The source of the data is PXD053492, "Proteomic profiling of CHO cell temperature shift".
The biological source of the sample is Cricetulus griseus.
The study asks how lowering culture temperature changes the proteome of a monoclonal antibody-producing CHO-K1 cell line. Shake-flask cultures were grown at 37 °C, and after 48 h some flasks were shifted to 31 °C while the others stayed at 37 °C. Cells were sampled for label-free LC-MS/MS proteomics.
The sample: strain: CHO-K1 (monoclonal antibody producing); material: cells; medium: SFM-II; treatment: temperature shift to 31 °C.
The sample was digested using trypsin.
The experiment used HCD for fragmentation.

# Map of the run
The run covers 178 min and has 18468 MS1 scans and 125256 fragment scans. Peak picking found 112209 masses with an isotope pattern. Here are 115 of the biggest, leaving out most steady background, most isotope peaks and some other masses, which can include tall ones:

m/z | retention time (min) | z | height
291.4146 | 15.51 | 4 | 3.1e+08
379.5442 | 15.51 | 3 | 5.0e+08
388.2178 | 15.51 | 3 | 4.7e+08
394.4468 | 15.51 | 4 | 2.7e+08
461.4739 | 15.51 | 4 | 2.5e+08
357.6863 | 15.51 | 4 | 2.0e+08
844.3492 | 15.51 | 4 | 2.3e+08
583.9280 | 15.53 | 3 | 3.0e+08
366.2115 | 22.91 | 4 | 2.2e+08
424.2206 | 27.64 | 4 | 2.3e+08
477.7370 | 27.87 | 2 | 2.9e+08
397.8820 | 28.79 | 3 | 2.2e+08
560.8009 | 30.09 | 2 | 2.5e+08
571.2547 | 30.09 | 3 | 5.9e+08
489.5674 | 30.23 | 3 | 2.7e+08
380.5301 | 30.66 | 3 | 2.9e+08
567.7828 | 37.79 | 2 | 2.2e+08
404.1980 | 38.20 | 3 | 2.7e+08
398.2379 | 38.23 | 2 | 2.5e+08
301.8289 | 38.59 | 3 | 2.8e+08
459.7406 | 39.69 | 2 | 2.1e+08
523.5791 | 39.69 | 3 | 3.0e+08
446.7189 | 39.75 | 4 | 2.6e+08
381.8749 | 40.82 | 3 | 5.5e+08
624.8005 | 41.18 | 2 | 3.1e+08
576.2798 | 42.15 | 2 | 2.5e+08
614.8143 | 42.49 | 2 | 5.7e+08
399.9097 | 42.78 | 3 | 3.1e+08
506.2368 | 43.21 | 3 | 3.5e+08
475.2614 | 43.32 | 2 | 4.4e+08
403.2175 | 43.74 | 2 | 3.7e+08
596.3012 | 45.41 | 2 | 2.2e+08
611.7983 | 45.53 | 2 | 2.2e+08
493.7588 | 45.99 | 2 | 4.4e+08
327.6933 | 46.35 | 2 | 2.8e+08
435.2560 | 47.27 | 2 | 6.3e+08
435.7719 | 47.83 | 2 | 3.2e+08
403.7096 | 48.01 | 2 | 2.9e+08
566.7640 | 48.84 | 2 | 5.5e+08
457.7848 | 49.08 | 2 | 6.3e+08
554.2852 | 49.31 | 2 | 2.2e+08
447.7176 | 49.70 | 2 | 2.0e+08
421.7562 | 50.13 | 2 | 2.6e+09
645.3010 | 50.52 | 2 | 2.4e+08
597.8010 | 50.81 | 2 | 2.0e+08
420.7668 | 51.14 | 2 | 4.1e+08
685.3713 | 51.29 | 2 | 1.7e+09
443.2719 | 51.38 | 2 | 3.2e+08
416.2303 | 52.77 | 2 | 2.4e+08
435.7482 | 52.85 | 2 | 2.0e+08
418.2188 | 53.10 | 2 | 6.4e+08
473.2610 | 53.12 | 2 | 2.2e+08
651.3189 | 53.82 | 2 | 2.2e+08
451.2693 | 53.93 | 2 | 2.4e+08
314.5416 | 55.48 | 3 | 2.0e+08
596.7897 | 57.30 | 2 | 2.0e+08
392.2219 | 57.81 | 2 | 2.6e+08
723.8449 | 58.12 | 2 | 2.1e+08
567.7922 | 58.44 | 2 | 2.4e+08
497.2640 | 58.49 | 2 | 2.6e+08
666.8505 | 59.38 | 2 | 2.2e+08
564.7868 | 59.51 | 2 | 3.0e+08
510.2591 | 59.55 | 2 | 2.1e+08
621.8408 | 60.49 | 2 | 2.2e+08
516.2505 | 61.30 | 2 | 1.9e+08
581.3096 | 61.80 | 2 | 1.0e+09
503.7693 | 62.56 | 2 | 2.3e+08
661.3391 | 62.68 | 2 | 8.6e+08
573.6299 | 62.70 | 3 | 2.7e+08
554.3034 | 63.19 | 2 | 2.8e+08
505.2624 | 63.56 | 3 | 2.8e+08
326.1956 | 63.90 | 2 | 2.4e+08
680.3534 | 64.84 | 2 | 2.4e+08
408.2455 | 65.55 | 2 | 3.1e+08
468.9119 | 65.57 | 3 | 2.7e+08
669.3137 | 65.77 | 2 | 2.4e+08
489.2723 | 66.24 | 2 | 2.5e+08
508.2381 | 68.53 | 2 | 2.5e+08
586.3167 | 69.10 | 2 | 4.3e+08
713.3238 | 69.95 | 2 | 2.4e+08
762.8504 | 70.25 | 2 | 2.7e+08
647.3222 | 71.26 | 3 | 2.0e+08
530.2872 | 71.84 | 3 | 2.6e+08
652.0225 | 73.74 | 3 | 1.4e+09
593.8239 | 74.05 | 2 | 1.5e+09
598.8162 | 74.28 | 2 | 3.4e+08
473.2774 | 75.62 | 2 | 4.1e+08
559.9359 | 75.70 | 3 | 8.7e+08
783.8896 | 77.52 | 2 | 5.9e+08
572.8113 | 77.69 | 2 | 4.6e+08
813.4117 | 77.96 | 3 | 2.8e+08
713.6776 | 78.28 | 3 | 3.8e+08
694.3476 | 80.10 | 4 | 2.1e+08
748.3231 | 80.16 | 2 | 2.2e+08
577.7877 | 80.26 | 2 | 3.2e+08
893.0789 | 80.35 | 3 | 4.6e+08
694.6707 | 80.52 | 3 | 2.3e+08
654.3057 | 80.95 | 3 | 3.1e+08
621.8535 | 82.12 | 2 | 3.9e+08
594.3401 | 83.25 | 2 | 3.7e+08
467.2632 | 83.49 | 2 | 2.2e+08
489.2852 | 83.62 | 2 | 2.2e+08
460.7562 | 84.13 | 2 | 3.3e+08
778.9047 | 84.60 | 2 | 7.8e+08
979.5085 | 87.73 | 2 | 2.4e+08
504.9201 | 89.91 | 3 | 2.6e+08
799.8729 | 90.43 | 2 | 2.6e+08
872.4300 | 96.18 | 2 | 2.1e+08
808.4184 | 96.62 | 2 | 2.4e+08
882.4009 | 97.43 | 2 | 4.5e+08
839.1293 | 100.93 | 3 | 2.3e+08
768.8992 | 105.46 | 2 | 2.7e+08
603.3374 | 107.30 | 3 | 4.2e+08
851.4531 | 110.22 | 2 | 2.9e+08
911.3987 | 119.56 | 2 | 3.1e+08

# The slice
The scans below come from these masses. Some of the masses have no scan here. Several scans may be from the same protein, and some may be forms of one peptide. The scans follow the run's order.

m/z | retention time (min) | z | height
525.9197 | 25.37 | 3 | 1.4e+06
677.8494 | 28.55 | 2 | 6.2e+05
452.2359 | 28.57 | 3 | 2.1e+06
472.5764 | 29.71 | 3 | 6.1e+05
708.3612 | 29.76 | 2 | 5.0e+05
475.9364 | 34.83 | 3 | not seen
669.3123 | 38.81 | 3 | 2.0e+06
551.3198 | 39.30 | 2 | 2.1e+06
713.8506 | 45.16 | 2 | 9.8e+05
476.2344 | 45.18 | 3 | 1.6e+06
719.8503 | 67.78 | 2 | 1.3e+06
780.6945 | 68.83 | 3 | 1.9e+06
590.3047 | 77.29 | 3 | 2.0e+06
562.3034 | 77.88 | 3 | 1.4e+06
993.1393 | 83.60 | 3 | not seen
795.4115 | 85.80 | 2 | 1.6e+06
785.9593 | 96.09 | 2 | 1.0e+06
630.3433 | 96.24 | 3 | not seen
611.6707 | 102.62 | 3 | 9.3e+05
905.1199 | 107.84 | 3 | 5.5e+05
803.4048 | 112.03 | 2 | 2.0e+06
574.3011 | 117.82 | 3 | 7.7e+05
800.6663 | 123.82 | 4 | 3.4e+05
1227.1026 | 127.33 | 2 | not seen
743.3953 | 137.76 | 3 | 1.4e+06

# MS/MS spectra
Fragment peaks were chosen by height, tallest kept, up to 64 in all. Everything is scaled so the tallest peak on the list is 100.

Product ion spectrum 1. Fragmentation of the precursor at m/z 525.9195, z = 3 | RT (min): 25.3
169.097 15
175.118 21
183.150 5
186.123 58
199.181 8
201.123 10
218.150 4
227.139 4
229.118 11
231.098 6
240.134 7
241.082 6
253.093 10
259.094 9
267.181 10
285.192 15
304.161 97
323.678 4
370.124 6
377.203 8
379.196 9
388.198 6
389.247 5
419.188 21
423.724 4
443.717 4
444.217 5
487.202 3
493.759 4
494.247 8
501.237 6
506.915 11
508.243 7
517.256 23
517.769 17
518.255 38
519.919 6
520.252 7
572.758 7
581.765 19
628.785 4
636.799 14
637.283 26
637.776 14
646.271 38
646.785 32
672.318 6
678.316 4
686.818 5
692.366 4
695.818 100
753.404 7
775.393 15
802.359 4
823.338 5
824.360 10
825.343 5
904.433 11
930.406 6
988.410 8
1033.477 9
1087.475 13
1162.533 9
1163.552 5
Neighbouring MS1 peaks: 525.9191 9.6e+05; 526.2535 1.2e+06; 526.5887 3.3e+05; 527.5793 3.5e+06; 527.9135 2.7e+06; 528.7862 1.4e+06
Peak labels: 175.118: y(1) +R | 304.161: y(2) +E | 419.188: y(3) +D | 518.255: y(4) +V | 323.678: y(5)++ +K | 775.393: y(6) +E | 388.198: y(6)++ | 904.433: y(7) +E | 1033.477: y(8) +E | 581.765: y(9)++ +E | 695.818: y(11)++ +VE | 506.915: y(12)+++ +K | 186.123: b(2) +GK | 285.192: b(3) +V | 672.318: b(6) +EEE | 930.406: b(8) +EE | 636.799: b(11)++ +KVD | 379.196: y(6)-H2O++ | 443.717: y(7)-H2O++ | 508.243: y(8)-H2O++ | 572.758: y(9)-H2O++ | 637.283: y(10)-H2O++ | 637.776: y(10)-NH3++ | 686.818: y(11)-H2O++ | 169.097: b(2)-NH3 | 267.181: b(3)-H2O | 519.919: parent-H2O+++ | 201.123: VE-CO internal | 229.118: VE internal | 231.098: EE-CO internal | 241.082: EE-H2O internal | 259.094: EE internal | 487.202: VEEE internal | 444.217: y(7)-H2O++ iso1 | 520.252: parent-H2O+++ iso1
Interpretation: GKVEEEEEKVDER
Confidence: high, 99%

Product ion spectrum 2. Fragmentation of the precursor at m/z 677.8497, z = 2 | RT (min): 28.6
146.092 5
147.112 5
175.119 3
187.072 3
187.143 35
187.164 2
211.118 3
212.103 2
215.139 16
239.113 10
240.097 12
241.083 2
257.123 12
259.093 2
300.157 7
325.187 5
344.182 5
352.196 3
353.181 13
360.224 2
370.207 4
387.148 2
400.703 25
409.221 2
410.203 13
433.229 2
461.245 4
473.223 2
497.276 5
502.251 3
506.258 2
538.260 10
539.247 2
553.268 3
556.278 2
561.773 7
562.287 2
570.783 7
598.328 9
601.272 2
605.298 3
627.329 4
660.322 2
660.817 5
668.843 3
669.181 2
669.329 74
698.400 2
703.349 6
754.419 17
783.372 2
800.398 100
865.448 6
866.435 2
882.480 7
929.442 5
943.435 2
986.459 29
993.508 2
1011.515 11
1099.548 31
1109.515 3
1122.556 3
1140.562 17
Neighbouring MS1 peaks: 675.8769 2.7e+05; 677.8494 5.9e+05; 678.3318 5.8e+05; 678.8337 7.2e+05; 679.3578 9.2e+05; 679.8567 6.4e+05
Peak labels: 147.112: y(1) +K | 360.224: y(3) +NV | 497.276: y(4) +H | 598.328: y(5) +T | 754.419: y(7) +GV | 882.480: y(8) +Q | 1011.515: y(9) +E | 506.258: y(9)++ | 1140.562: y(10) +E | 570.783: y(10)++ | 627.329: y(11)++ +L | 215.139: b(2) +TL | 344.182: b(3) +E | 473.223: b(4) +E | 601.272: b(5) +Q | 1109.515: b(10) | 865.448: y(8)-NH3 | 433.229: y(8)-NH3++ | 993.508: y(9)-H2O | 1122.556: y(10)-H2O | 561.773: y(10)-H2O++ | 187.143: a(2) | 668.843: parent-H2O++ | 669.329: parent-NH3++ | 211.118: TH-CO internal | 239.113: TH internal | 241.083: EE-H2O internal | 259.093: EE internal | 387.148: EEQ internal
Interpretation: TLEEQGVTHNVK
Confidence: high, 99%

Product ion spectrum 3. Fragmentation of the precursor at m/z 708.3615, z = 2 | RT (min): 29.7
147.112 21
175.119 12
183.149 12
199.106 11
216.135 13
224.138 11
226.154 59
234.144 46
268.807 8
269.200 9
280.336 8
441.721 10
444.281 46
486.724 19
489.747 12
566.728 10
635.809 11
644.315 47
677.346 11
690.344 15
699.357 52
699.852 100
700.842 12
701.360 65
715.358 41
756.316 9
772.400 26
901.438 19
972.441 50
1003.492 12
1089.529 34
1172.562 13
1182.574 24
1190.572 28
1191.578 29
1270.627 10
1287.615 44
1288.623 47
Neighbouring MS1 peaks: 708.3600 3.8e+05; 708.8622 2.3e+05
Peak labels: 147.112: y(1) +K | 234.144: y(2) +S | 444.281: y(4) +PL | 701.360: y(6) +PC[+57.0215] | 772.400: y(7) +A | 901.438: y(8) +E | 1089.529: y(10) +ST | 1190.572: y(11) +T | 1287.615: y(12) +P | 226.154: b(2) +KP | 644.315: b(6) | 715.358: b(7) +A | 972.441: b(9) +PC[+57.0215] | 486.724: b(9)++ | 1182.574: b(11) +PL | 216.135: y(2)-H2O | 1172.562: y(11)-H2O | 635.809: y(12)-NH3++ | 699.357: parent-H2O++ | 699.852: parent-NH3++ | 199.106: PT internal | 1191.578: y(11) iso1 | 1288.623: y(12) iso1
Interpretation: KPTSTEAPC[+57.0215]PLSK
Confidence: high, 99%

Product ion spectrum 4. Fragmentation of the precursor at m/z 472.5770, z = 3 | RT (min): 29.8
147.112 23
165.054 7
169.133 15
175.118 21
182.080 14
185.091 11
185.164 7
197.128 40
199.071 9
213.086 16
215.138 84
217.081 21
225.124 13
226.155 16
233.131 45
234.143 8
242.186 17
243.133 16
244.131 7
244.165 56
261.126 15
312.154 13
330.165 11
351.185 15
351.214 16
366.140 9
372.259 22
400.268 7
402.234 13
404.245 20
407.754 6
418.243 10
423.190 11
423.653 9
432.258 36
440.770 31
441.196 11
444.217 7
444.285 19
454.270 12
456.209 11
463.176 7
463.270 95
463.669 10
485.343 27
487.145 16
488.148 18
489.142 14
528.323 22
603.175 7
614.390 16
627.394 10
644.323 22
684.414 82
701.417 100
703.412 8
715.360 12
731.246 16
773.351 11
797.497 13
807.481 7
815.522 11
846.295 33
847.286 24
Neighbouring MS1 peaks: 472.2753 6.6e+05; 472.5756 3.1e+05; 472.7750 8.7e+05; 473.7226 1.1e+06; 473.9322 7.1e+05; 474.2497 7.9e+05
Same neutral mass as scan 3, in a different charge state and at about the same time. Shared peaks include scan 3's b(2), b(6), b(7), y(1), y(2) and y(4).
Peak labels: 147.112: y(1) +K | 234.143: y(2) +S | 444.285: y(4) +PL | 351.185: y(6)++ +PC[+57.0215] | 226.155: b(2) +KP | 644.323: b(6) | 715.360: b(7) +A
Interpretation: KPTSTEAPC[+57.0215]PLSK
Confidence: fairly high, 90%
Another precursor seems to contribute: ELSELKPK (2+), giving 243.133: b(2) | 244.165: y(2) | 330.165: b(3) | 372.259: y(3) | 485.343: y(4) | 614.390: y(5) | 701.417: y(6)

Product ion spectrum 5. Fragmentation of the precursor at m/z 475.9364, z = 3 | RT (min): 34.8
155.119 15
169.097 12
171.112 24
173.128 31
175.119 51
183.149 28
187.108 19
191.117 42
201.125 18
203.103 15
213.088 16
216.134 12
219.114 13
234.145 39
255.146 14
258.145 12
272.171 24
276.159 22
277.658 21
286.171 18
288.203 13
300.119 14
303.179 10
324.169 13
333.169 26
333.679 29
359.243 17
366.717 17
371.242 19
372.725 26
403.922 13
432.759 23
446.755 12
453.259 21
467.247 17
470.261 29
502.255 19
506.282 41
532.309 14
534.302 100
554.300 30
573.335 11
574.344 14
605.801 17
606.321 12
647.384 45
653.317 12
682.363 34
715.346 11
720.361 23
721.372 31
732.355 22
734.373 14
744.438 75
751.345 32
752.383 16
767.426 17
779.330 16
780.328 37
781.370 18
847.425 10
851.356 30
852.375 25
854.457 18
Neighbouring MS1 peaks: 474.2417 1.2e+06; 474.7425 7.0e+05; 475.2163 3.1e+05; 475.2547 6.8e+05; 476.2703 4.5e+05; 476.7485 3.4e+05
Peak labels: 175.119: y(1) +R | 272.171: y(2) +P | 371.242: y(3) +V | 534.302: y(4) +Y | 647.384: y(5) +L | 744.438: y(6) +P | 372.725: y(6)++ | 554.300: b(5) | 277.658: b(5)++ | 682.363: b(6) +Q | 446.755: b(8)++ +PL | 255.146: y(2)-NH3 | 333.169: b(6)-NH3++ | 470.261: parent-NH3+++
Interpretation: GRKPDQPLYVPR
Confidence: high, 99%

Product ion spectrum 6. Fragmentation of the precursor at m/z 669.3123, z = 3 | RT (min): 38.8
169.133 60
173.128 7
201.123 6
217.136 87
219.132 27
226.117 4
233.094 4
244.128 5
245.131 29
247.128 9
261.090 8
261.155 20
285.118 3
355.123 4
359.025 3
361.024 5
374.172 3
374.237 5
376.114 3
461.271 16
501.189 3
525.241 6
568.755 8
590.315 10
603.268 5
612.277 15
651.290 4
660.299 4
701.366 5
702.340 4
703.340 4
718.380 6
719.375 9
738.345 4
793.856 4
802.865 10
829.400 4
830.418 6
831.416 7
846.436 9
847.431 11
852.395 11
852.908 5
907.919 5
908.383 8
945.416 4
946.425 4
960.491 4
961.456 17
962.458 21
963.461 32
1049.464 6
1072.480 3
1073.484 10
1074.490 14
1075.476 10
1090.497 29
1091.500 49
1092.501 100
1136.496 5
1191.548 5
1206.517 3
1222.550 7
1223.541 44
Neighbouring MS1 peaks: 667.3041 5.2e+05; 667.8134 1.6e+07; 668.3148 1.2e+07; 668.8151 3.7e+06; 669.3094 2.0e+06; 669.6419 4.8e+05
Peak labels: 960.491: y(8) | 738.345: y(12)++ | 802.865: y(13)++ +E | 852.395: y(14)++ +V | 793.856: y(13)-H2O++ | 907.919: y(15)-NH3++ | 285.118: b(3)-H2O
Interpretation: SSQVEEEEQNEAELKEK
Confidence: fairly high, 90%
Another precursor seems to contribute: IMEDQQESLNK (2+), giving 245.131: b(2) | 261.155: y(2) | 374.172: b(3) | 374.237: y(3) | 461.271: y(4) | 590.315: y(5) | 846.436: y(7) | 961.456: y(8) | 1090.497: y(9)

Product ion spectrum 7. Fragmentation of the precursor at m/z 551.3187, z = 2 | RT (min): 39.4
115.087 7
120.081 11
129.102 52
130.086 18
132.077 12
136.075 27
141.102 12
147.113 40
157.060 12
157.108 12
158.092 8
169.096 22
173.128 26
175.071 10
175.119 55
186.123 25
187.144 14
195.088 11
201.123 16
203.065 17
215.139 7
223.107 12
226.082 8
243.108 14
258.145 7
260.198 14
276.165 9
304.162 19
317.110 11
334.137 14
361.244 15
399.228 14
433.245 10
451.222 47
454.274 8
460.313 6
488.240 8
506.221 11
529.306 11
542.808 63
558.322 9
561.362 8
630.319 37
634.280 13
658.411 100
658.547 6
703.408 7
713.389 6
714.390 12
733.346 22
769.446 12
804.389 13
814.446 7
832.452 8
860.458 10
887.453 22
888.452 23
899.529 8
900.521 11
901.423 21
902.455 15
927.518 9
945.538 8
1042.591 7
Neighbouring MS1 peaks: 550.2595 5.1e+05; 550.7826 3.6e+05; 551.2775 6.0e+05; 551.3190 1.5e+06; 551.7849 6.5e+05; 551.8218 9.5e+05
Peak labels: 175.119: y(1) +R | 703.408: y(6) | 832.452: y(7) +E | 945.538: y(8) +L | 399.228: b(3) +RLE | 713.389: b(6) +SIN | 814.446: b(7) +T | 927.518: b(8) +L | 157.108: y(1)-H2O | 158.092: y(1)-NH3 | 899.529: a(8) | 542.808: parent-NH3++
Interpretation: RLESINTLR
Confidence: high, 99%

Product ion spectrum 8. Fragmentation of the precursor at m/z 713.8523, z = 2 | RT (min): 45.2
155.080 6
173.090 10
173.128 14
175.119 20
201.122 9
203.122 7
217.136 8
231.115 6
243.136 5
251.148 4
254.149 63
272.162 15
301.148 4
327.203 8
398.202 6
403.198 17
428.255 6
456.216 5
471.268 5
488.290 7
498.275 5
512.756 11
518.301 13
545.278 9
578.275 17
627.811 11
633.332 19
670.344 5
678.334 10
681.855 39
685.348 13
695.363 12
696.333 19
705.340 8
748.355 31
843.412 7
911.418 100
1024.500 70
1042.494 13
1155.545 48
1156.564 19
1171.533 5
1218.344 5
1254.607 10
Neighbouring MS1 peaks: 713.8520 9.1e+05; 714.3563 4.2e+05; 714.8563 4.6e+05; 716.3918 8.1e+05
Peak labels: 175.119: y(1) +R | 518.301: y(4) +TNK | 633.332: y(5) +D | 748.355: y(6) +D | 911.418: y(7) +Y | 456.216: y(7)++ | 1024.500: y(8) +L | 512.756: y(8)++ | 1155.545: y(9) +M | 578.275: y(9)++ | 1254.607: y(10) +V | 627.811: y(10)++ | 678.334: y(11)++ +T | 173.090: b(2) +AT | 272.162: b(3) +V | 403.198: b(4) +M | 155.080: b(2)-H2O | 254.149: b(3)-H2O | 498.275: b(5)-H2O | 705.340: parent-NH3++ | 173.128: TV-CO internal | 201.122: TV internal | 203.122: VM-CO internal | 231.115: VM internal
Interpretation: ATVMLYDDTNKR
Confidence: high, 99%

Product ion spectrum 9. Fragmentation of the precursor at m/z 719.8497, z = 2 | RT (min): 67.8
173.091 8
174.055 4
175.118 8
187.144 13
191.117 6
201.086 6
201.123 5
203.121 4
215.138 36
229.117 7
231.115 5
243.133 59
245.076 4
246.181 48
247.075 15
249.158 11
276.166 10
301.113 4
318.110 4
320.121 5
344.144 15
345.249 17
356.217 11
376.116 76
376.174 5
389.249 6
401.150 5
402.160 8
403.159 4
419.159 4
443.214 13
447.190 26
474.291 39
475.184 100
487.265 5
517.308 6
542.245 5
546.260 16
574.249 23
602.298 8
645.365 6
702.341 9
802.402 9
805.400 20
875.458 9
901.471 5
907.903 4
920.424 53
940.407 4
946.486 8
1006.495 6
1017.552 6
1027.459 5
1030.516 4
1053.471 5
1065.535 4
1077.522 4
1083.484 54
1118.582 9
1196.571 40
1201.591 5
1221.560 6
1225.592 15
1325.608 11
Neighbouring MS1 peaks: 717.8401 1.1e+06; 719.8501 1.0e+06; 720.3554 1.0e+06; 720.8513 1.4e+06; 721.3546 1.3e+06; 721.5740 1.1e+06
Peak labels: 175.118: y(1) +R | 276.166: y(2) +T | 389.249: y(3) +I | 517.308: y(4) +Q | 645.365: y(5) +Q | 805.400: y(6) +C[+57.0215] | 920.424: y(7) +D | 1083.484: y(8) +Y | 542.245: y(8)++ | 1196.571: y(9) +L | 1325.608: y(10) +E | 243.133: b(2) +IE | 356.217: b(3) +L | 215.138: a(2)
Interpretation: IELYDC[+57.0215]QQITR
Confidence: high, 99%

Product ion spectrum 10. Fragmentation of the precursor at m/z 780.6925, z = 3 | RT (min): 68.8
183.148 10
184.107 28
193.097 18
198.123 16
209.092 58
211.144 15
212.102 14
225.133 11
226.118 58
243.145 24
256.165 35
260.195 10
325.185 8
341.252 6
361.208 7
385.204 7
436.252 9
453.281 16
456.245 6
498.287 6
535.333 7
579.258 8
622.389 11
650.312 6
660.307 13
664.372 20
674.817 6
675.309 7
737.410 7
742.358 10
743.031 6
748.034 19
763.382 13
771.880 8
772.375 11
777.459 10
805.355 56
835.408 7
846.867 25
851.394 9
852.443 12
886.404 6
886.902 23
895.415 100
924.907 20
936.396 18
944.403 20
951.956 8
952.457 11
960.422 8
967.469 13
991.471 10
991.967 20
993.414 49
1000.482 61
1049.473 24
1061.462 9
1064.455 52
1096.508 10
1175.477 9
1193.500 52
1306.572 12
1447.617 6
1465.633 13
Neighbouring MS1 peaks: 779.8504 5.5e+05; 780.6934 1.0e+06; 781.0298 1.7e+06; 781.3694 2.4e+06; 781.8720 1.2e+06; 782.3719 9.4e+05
Peak labels: nothing assigned
Interpretation: no reliable match
Some peaks fit a peptide that may have been co-isolated: AALLEAGMPESTEDK (2+), giving 256.165: b(3) | 579.258: y(5) | 805.355: y(7) | 936.396: y(8) | 993.414: y(9) | 1064.455: y(10) | 1193.500: y(11)

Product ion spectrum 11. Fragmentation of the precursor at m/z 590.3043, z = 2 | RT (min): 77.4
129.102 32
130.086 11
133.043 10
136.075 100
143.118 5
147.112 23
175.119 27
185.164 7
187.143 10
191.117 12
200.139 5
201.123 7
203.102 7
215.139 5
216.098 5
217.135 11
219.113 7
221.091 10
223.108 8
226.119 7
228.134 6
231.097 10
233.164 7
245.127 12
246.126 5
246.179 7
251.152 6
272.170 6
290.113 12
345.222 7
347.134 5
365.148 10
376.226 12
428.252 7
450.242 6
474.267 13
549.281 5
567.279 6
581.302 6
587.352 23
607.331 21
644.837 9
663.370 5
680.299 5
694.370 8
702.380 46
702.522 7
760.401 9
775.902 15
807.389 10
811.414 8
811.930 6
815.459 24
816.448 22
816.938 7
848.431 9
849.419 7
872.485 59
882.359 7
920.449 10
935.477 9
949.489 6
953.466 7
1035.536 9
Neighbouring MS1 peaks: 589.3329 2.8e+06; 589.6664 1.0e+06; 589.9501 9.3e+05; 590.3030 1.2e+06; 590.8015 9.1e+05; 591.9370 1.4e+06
Peak labels: 175.119: y(1) +R | 345.222: y(3) +AV | 474.267: y(4) +E | 587.352: y(5) +L | 702.380: y(6) +D | 815.459: y(7) +L | 872.485: y(8) +G | 1035.536: y(9) +Y | 365.148: b(4) | 290.113: b(3)-H2O | 347.134: b(4)-H2O | 581.302: parent-H2O++ | 221.091: YG internal | 136.075: Y immonium
Interpretation: GSYGLDLEAVR
Confidence: high, 99%

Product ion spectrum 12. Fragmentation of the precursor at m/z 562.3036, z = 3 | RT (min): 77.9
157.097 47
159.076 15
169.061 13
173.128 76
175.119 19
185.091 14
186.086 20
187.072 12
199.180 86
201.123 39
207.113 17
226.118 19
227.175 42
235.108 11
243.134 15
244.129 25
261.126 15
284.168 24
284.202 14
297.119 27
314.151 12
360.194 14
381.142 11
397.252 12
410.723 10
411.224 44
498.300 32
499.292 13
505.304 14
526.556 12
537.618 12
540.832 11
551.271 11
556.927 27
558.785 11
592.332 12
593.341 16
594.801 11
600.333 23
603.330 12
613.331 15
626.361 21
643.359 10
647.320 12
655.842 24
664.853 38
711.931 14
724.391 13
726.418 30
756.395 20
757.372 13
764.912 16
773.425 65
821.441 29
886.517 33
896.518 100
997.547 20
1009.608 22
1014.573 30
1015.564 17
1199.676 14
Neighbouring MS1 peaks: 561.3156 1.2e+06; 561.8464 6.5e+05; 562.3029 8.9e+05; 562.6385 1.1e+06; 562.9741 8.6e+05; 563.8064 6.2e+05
Peak labels: 284.168: y(2) +HK | 397.252: y(3) +I | 498.300: y(4) +T | 626.361: y(5) +Q | 773.425: y(6) +F | 886.517: y(7) +L | 1014.573: y(8) +Q | 1199.676: y(10) +GQ | 600.333: y(10)++ | 664.853: y(11)++ +E | 764.912: y(13)++ +SL | 157.097: b(2) +GV | 244.129: b(3) +S | 756.395: y(6)-NH3 | 997.547: y(8)-NH3 | 655.842: y(11)-H2O++ | 226.118: b(3)-H2O
Interpretation: GVSLEGQQLFQTIHK
Confidence: high, 99%

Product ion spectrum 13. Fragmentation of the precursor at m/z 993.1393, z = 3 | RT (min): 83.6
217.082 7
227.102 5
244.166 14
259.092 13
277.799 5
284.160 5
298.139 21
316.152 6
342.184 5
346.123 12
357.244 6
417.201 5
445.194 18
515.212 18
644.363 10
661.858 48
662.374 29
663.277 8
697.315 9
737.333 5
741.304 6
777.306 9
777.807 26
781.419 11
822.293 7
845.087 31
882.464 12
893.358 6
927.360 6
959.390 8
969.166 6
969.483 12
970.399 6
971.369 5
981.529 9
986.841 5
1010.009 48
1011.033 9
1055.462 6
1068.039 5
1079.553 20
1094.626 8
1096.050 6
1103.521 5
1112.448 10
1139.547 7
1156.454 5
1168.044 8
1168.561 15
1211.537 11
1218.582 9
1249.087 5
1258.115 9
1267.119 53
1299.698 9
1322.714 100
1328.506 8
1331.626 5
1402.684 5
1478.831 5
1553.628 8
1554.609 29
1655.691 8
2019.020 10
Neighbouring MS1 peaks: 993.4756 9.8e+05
Peak labels: 244.166: y(2) +PK | 357.244: y(3) +L | 644.363: y(6) +GTE | 781.419: y(7) +H | 882.464: y(8) +T | 981.529: y(9) +V | 1094.626: y(10) +L | 1322.714: y(12) +PM | 661.858: y(12)++ | 1478.831: y(14) +GV | 2019.020: y(19) | 1010.009: y(19)++ | 1096.050: y(21)++ +GD | 1139.547: y(22)++ +S | 1168.044: y(23)++ +G | 1218.582: y(24)++ +T | 1267.119: y(25)++ +P | 1331.626: y(26)++ +E | 316.152: b(3) +VSE | 445.194: b(4) +E | 959.390: b(10) | 1655.691: b(17) | 1258.115: y(25)-H2O++ | 298.139: b(3)-H2O | 217.082: SE internal | 227.102: EP internal | 259.092: EE internal | 342.184: PML internal | 346.123: SEE internal
Interpretation: VSEEPTGSGDPEADQGVPMLVTHGTELPK
Confidence: high, 99%

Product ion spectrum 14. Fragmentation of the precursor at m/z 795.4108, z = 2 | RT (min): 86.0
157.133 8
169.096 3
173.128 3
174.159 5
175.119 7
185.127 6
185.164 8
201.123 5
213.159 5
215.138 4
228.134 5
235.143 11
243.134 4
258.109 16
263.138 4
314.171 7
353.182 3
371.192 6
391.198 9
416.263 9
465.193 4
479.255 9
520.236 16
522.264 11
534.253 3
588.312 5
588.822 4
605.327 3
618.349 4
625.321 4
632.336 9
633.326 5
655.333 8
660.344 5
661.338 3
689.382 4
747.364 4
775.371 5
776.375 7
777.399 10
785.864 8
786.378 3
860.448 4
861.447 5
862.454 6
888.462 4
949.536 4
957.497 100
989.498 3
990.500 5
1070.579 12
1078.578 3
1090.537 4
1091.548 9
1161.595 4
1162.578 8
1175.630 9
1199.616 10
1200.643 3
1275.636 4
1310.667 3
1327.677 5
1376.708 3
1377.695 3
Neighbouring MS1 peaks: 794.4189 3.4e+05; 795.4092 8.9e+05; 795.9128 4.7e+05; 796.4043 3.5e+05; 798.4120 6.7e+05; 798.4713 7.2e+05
Peak labels: 175.119: y(1) +R | 416.263: y(4) +GAL | 632.336: y(6) +TD | 747.364: y(7) +D | 860.448: y(8) +L | 957.497: y(9) +P | 479.255: y(9)++ | 1070.579: y(10) +L | 1199.616: y(11) +E | 1327.677: y(12) +Q | 263.138: b(2) +YV | 391.198: b(3) +Q | 520.236: b(4) +E | 633.326: b(5) +L | 1310.667: y(12)-NH3 | 655.333: y(12)-H2O++ | 235.143: a(2) | 605.327: a(5) | 157.133: AL-CO internal | 185.127: AL internal | 215.138: EL-CO internal | 228.134: VQ internal | 243.134: EL internal | 258.109: QE internal | 353.182: QEL-H2O internal | 371.192: QEL internal
Interpretation: YVQELPLDTDGALR
Confidence: high, 99%

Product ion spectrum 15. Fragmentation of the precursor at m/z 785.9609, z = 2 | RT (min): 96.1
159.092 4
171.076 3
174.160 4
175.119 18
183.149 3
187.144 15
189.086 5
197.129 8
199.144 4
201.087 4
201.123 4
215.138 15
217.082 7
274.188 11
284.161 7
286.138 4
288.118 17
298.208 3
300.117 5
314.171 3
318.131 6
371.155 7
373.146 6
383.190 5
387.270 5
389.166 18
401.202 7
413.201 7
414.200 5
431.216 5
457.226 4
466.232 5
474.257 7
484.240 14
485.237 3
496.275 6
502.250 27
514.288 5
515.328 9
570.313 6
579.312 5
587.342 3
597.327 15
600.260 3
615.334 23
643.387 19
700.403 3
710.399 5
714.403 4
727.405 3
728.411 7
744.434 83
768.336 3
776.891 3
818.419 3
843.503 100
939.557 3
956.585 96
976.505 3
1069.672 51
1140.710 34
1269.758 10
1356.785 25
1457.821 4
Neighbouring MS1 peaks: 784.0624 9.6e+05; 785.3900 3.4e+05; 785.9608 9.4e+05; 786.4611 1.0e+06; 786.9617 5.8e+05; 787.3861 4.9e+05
Peak labels: 175.119: y(1) +R | 274.188: y(2) +V | 387.270: y(3) +L | 515.328: y(4) +Q | 643.387: y(5) +Q | 744.434: y(6) +T | 843.503: y(7) +V | 956.585: y(8) +L | 1069.672: y(9) +L | 1140.710: y(10) +A | 1269.758: y(11) +E | 1356.785: y(12) +S | 1457.821: y(13) +T | 215.138: b(2) +IT | 431.216: b(4) +SE | 502.250: b(5) +A | 615.334: b(6) +L | 728.411: b(7) +L | 727.405: y(6)-NH3 | 939.557: y(8)-NH3 | 197.129: b(2)-H2O | 284.161: b(3)-H2O | 413.201: b(4)-H2O | 484.240: b(5)-H2O | 597.327: b(6)-H2O | 710.399: b(7)-H2O | 187.144: a(2) | 474.257: a(5) | 587.342: a(6) | 171.076: TS-H2O internal | 189.086: TS internal | 201.087: EA internal | 201.123: VT internal | 217.082: SE internal | 288.118: SEA internal | 300.117: TSE-H2O internal | 314.171: EAL internal | 318.131: TSE internal | 389.166: TSEA internal | 401.202: SEAL internal
Interpretation: ITSEALLVTQQLVR
Confidence: high, 99%

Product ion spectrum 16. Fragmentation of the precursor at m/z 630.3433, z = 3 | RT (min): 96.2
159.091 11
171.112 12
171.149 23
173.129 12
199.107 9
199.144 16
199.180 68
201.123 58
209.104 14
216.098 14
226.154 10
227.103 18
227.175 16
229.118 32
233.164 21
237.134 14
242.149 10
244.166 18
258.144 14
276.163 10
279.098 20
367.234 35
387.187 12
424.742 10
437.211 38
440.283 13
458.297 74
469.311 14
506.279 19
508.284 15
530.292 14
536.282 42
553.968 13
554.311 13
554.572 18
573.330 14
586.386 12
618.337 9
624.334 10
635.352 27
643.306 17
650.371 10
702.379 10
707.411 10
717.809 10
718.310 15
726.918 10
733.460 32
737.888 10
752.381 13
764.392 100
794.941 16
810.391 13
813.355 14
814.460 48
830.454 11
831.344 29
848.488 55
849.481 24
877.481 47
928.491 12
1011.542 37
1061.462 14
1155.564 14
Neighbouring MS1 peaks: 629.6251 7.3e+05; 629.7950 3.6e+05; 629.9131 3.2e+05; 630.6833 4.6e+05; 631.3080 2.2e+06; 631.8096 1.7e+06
Peak labels: 458.297: y(4) | 586.386: y(5) +K | 733.460: y(6) +F | 367.234: y(6)++ | 848.488: y(7) +D | 424.742: y(7)++ | 1011.542: y(8) +Y | 506.279: y(8)++ | 794.941: y(13)++ | 530.292: y(13)+++ | 830.454: y(14)++ +A | 229.118: b(2) +DL | 437.211: b(4) +AH | 536.282: b(5) +V | 635.352: b(6) +V | 764.392: b(7) +E | 877.481: b(8) +I | 1155.564: b(10) +YD | 440.283: y(4)-H2O | 554.311: y(9)-NH3++ | 618.337: y(10)-H2O++ | 201.123: a(2) | 508.284: a(5) | 849.481: a(8) | 624.334: parent-NH3+++ | 171.112: PT-CO internal | 171.149: VV-CO internal | 199.107: PT internal | 199.144: VV internal | 209.104: AH internal | 226.154: KP internal | 237.134: HV internal | 279.098: YD internal
Interpretation: DLAHVVEIYDFKPTLK via the M+1 peak
Confidence: high, 99%

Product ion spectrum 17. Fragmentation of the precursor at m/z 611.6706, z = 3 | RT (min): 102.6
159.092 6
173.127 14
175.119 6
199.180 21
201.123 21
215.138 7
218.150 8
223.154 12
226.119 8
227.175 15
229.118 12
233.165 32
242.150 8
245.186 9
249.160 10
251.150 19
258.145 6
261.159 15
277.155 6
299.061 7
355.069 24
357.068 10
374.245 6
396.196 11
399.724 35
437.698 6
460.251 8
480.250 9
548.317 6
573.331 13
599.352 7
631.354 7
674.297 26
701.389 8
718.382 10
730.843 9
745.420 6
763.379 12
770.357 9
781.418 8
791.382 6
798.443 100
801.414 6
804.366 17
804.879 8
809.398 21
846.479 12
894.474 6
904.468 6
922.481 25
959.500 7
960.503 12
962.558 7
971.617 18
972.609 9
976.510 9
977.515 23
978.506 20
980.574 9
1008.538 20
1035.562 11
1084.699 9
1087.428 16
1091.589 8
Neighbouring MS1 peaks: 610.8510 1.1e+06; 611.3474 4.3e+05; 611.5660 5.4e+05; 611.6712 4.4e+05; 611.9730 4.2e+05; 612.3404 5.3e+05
Peak labels: 175.119: y(1) +R | 460.251: y(4) +TSP | 573.331: y(5) +L | 701.389: y(6) +Q | 798.443: y(7) +P | 399.724: y(7)++ | 548.317: b(5) | 809.398: b(7) +TC[+57.0215] | 922.481: b(8) +L | 1035.562: b(9) +L | 781.418: b(14)++ | 631.354: b(6)-H2O | 791.382: b(7)-H2O | 396.196: b(7)-H2O++ | 904.468: b(8)-H2O
Interpretation: HPSILTC[+57.0215]LLPQLTSPR
Confidence: high, 99%

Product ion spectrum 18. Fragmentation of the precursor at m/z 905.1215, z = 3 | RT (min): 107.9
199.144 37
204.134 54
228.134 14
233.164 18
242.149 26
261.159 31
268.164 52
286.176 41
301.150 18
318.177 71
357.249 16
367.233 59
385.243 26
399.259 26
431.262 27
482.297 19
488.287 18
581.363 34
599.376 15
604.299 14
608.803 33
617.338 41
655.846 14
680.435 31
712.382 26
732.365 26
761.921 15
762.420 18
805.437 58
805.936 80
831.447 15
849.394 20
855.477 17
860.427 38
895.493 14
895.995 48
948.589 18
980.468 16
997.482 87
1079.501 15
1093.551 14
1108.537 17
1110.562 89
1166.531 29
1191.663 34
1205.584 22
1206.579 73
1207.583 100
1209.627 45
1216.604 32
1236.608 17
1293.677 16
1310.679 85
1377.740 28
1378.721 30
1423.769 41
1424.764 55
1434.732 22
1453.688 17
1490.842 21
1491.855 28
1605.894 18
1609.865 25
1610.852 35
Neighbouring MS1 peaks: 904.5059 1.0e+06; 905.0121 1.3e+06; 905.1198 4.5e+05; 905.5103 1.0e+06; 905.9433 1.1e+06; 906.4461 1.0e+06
Peak labels: 831.447: y(9) | 1216.604: y(12) +PC[+57.0215]Q | 608.803: y(12)++ | 1093.551: y(21)++ | 242.149: b(2) +IQ | 1236.608: b(11) | 385.243: y(4)-NH3
Interpretation: IQWVDDTHAIGIFPC[+57.0215]QASAAEALAK via the M+1 peak
Confidence: low, 40%
Next best: IQELHPNFEPLINNM[+15.9949]WLNRYR (very low, 10%)
The evidence is split between these peptides.

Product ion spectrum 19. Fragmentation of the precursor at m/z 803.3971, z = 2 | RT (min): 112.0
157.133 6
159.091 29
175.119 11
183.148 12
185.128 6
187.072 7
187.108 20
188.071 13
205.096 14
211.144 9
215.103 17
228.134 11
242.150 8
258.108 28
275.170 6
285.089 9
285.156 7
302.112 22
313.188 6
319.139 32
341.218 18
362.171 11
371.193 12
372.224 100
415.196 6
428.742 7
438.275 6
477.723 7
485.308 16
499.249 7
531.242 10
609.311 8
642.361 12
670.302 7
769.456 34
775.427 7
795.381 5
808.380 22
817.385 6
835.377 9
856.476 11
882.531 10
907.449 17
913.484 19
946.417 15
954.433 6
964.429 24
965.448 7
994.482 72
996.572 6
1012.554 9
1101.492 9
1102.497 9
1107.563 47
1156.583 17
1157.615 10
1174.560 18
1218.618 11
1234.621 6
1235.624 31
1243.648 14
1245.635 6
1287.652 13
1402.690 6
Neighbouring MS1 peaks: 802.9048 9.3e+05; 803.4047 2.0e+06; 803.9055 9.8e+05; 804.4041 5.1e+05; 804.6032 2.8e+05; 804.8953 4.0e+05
Peak labels: 275.170: y(3) +GAK | 372.224: y(4) +P | 485.308: y(5) +L | 769.456: y(8) +GNL | 882.531: y(9) +I | 996.572: y(10) +N | 1243.648: y(12) +SC[+57.0215] | 215.103: b(2) +DV | 362.171: b(3) +F | 1102.497: b(10)-H2O | 187.108: a(2) | 285.156: NIG internal | 341.218: NLL internal
Interpretation: DVFSC[+57.0215]NIGNLLPGAK via the M+1 peak
Confidence: medium, 65%
Next best: DVFSC[+57.0215]N[+0.9840]IGNLLPGAK (very low, 25%)
The extra dalton could be deamidation or an isotope peak.

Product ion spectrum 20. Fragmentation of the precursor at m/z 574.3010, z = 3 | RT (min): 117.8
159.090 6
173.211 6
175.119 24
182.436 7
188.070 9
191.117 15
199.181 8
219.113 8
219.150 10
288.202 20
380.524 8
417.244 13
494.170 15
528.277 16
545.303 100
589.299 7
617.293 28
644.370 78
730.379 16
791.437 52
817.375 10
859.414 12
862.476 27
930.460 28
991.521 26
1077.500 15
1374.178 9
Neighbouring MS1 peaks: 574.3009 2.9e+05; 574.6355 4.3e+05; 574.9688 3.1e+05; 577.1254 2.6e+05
Peak labels: 175.119: y(1) +R | 288.202: y(2) +L | 417.244: y(3) +E | 545.303: y(4) +Q | 644.370: y(5) +V | 791.437: y(6) +F | 862.476: y(7) +A | 991.521: y(8) +E | 617.293: b(5) | 730.379: b(6) +I | 859.414: b(7) +E | 930.460: b(8) +A | 528.277: y(4)-NH3 | 589.299: a(5) | 191.117: AF-CO internal | 219.113: AF internal
Interpretation: MKEDIIEAFVQELR
Confidence: high, 99%

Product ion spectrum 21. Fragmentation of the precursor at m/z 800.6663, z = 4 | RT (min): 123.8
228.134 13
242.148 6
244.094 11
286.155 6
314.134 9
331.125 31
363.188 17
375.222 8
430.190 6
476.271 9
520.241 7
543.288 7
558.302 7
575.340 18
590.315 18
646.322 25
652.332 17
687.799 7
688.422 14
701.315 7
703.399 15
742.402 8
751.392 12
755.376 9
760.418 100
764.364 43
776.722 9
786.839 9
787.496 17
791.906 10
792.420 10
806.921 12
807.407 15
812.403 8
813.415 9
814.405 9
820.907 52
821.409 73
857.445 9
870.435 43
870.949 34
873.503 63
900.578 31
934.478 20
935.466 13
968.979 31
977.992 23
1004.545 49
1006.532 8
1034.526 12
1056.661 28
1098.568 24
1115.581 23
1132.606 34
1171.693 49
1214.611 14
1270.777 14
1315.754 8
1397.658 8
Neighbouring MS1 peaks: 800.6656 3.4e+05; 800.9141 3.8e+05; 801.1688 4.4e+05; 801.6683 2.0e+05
Peak labels: 363.188: y(3) +SEK | 476.271: y(4) +L | 590.315: y(5) +N | 703.399: y(6) +L | 760.418: y(7) +G | 873.503: y(8) +L | 1004.545: y(9) +M | 1132.606: y(10) +Q | 543.288: b(10)++ | 1214.611: b(11) +E | 764.364: b(14)++ +PSE | 820.907: b(15)++ +I | 870.435: b(16)++ +V | 934.478: b(17)++ +Q | 977.992: b(18)++ +S | 652.332: b(18)+++ | 1034.526: b(19)++ +L | 1098.568: b(20)++ +Q | 742.402: y(7)-H2O | 1115.581: y(10)-NH3 | 558.302: y(10)-NH3++ | 755.376: b(14)-H2O++ | 812.403: b(15)-NH3++ | 968.979: b(18)-H2O++ | 228.134: VQ internal | 242.148: LQ internal | 314.134: EPS internal | 821.409: b(15)++ iso1
Interpretation: SLDKNNDGKIEPSEIVQSLQMLGLNLSEK
Confidence: high, 99%

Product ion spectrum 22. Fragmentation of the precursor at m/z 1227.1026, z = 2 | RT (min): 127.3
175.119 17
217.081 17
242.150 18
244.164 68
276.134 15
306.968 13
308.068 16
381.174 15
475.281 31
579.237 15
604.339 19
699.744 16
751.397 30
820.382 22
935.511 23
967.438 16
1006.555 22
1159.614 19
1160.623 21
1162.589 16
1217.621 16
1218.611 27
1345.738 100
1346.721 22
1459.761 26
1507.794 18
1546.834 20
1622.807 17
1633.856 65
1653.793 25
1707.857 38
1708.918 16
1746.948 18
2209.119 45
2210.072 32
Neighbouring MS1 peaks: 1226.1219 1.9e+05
Peak labels: 475.281: y(4) | 604.339: y(5) +E | 751.397: y(6) +F | 935.511: y(8) +AI | 1006.555: y(9) +A | 1345.738: y(12) +PEL | 1459.761: y(13) +N | 1546.834: y(14) +S | 1633.856: y(15) +S | 1746.948: y(16) +I | 217.081: b(2) +SE | 579.237: b(5) +FQS | 820.382: b(7) +QI | 1218.611: parent-NH3++ | 242.150: QI internal | 276.134: FQ internal
Interpretation: SEFQSQISSNPELAAIFESIQK
Confidence: high, 99%

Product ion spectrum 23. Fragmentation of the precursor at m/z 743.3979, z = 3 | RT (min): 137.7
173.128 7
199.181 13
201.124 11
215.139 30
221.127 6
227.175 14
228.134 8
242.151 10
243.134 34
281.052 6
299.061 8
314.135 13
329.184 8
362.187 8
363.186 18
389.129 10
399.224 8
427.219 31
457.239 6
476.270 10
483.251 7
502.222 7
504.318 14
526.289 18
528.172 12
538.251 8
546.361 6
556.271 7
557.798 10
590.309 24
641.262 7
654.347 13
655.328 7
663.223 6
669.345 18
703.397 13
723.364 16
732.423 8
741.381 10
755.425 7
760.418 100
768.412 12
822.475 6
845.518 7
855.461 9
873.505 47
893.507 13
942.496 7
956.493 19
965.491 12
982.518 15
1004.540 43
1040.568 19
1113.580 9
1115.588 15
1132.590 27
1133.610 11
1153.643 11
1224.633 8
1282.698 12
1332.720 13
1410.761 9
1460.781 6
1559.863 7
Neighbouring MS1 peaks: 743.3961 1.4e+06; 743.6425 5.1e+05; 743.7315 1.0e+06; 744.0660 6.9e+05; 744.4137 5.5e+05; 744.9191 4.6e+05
Relative to scan 21, this peptide measures about 971.46 Da lighter. Recurring here: that scan's y(3), y(4), y(5), y(6), y(7), y(8), y(9) and y(10).
Peak labels: 363.186: y(3) +SEK | 476.270: y(4) +L | 590.309: y(5) +N | 703.397: y(6) +L | 760.418: y(7) +G | 873.505: y(8) +L | 1004.540: y(9) +M | 1132.590: y(10) +Q | 1332.720: y(12) +SL | 1460.781: y(13) +Q | 1559.863: y(14) +V | 243.134: b(2) +IE | 427.219: b(4) +PS | 669.345: b(6) +EI | 768.412: b(7) +V | 1224.633: b(11) | 1115.588: y(10)-NH3 | 557.798: y(10)-H2O++ | 538.251: b(5)-H2O | 965.491: b(9)-H2O | 215.139: a(2) | 399.224: a(4) | 173.128: SL-CO internal | 201.124: SL internal | 228.134: VQ internal | 242.151: LQ internal | 314.135: EPS internal | 329.184: QSL internal | 457.239: QSLQ internal | 526.289: PSEIV internal | 654.347: PSEIVQ internal
Interpretation: IEPSEIVQSLQMLGLNLSEK
Confidence: high, 99%

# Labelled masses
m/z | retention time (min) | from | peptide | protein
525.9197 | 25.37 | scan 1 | GKVEEEEEKVDER | R3hcc1
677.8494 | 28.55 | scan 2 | TLEEQGVTHNVK | Nub1
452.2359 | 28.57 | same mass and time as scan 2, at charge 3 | TLEEQGVTHNVK | Nub1
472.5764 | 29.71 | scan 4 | KPTSTEAPC[+57.0215]PLSK | Inppl1
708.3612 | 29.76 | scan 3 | KPTSTEAPC[+57.0215]PLSK | Inppl1
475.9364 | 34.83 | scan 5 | GRKPDQPLYVPR | R3hcc1
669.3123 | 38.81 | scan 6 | SSQVEEEEQNEAELKEK | Nub1
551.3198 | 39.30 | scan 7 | RLESINTLR | Nub1
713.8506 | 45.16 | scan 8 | ATVMLYDDTNKR | Vasp
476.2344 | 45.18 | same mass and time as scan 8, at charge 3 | ATVMLYDDTNKR | Vasp
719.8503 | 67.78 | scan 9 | IELYDC[+57.0215]QQITR | F-box/LRR-repeat protein 20 (A0A9J7G936)
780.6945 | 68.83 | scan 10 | unknown | -
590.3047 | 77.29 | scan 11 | GSYGLDLEAVR | Inppl1
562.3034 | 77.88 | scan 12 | GVSLEGQQLFQTIHK | Lsm12
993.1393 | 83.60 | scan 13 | VSEEPTGSGDPEADQGVPMLVTHGTELPK | R3hcc1
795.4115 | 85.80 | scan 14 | YVQELPLDTDGALR | von Willebrand factor A domain-containing protein 5A (G3IC91)
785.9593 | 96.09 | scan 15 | ITSEALLVTQQLVR | Cand1
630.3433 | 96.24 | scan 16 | DLAHVVEIYDFKPTLK via the M+1 peak | R3hcc1
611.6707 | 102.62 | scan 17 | HPSILTC[+57.0215]LLPQLTSPR | Cand1
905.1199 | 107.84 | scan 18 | IQWVDDTHAIGIFPC[+57.0215]QASAAEALAK via the M+1 peak (only a guess) | R3hcc1, if the peptide is right
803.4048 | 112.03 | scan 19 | DVFSC[+57.0215]NIGNLLPGAK via the M+1 peak (uncertain) | von Willebrand factor A domain-containing protein 5A (G3IC91)
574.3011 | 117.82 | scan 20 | MKEDIIEAFVQELR | Vasp
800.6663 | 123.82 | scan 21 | SLDKNNDGKIEPSEIVQSLQMLGLNLSEK | Slc25a24
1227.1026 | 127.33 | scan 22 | SEFQSQISSNPELAAIFESIQK | Cand1
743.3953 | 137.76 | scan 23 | IEPSEIVQSLQMLGLNLSEK | Slc25a24

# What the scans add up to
- Scans 1, 5, 13 and 16: 4 peptides of R3H and coiled-coil domain-containing protein 1 (R3hcc1, A0A9J7KEL6). These scans cover residues 227-238, 263-291, 374-386 and 478-493 of its 604 residues. Scan 18 may belong here too.
- Scans 2, 6 and 7: 3 peptides of NEDD8 ultimate buster 1 (Nub1, A0A8C2MF37). These scans cover residues 165-176, 192-208 and 453-461 of its 636 residues.
- Scans 3, 4 and 11: 2 peptides of Phosphatidylinositol 3,4,5-trisphosphate 5-phosphatase 2 (Inppl1, A0A061IIA1). These scans cover residues 184-194 and 915-927 of its 1253 residues.
- Scans 8 and 20: 2 peptides of Vasodilator-stimulated phosphoprotein (Vasp, A0A9J7JY26). These scans cover residues 11-22 and 357-370 of its 375 residues.
- Scans 14 and 19: 2 peptides of von Willebrand factor A domain-containing protein 5A (I79_021281, G3IC91). These scans cover residues 108-122 and 129-142 of its 832 residues.
- Scans 15, 17 and 22: 3 peptides of Cullin-associated NEDD8-dissociated protein 1 isoform X2 (Cand1, A0A9J7F529). These scans cover residues 173-188, 535-548 and 1196-1217 of its 1230 residues.
- Scans 21 and 23: 2 peptides of Mitochondrial adenyl nucleotide antiporter SLC25A24 (Slc25a24, A0A8C2MCZ0). These scans cover residues 97-125 of its 475 residues.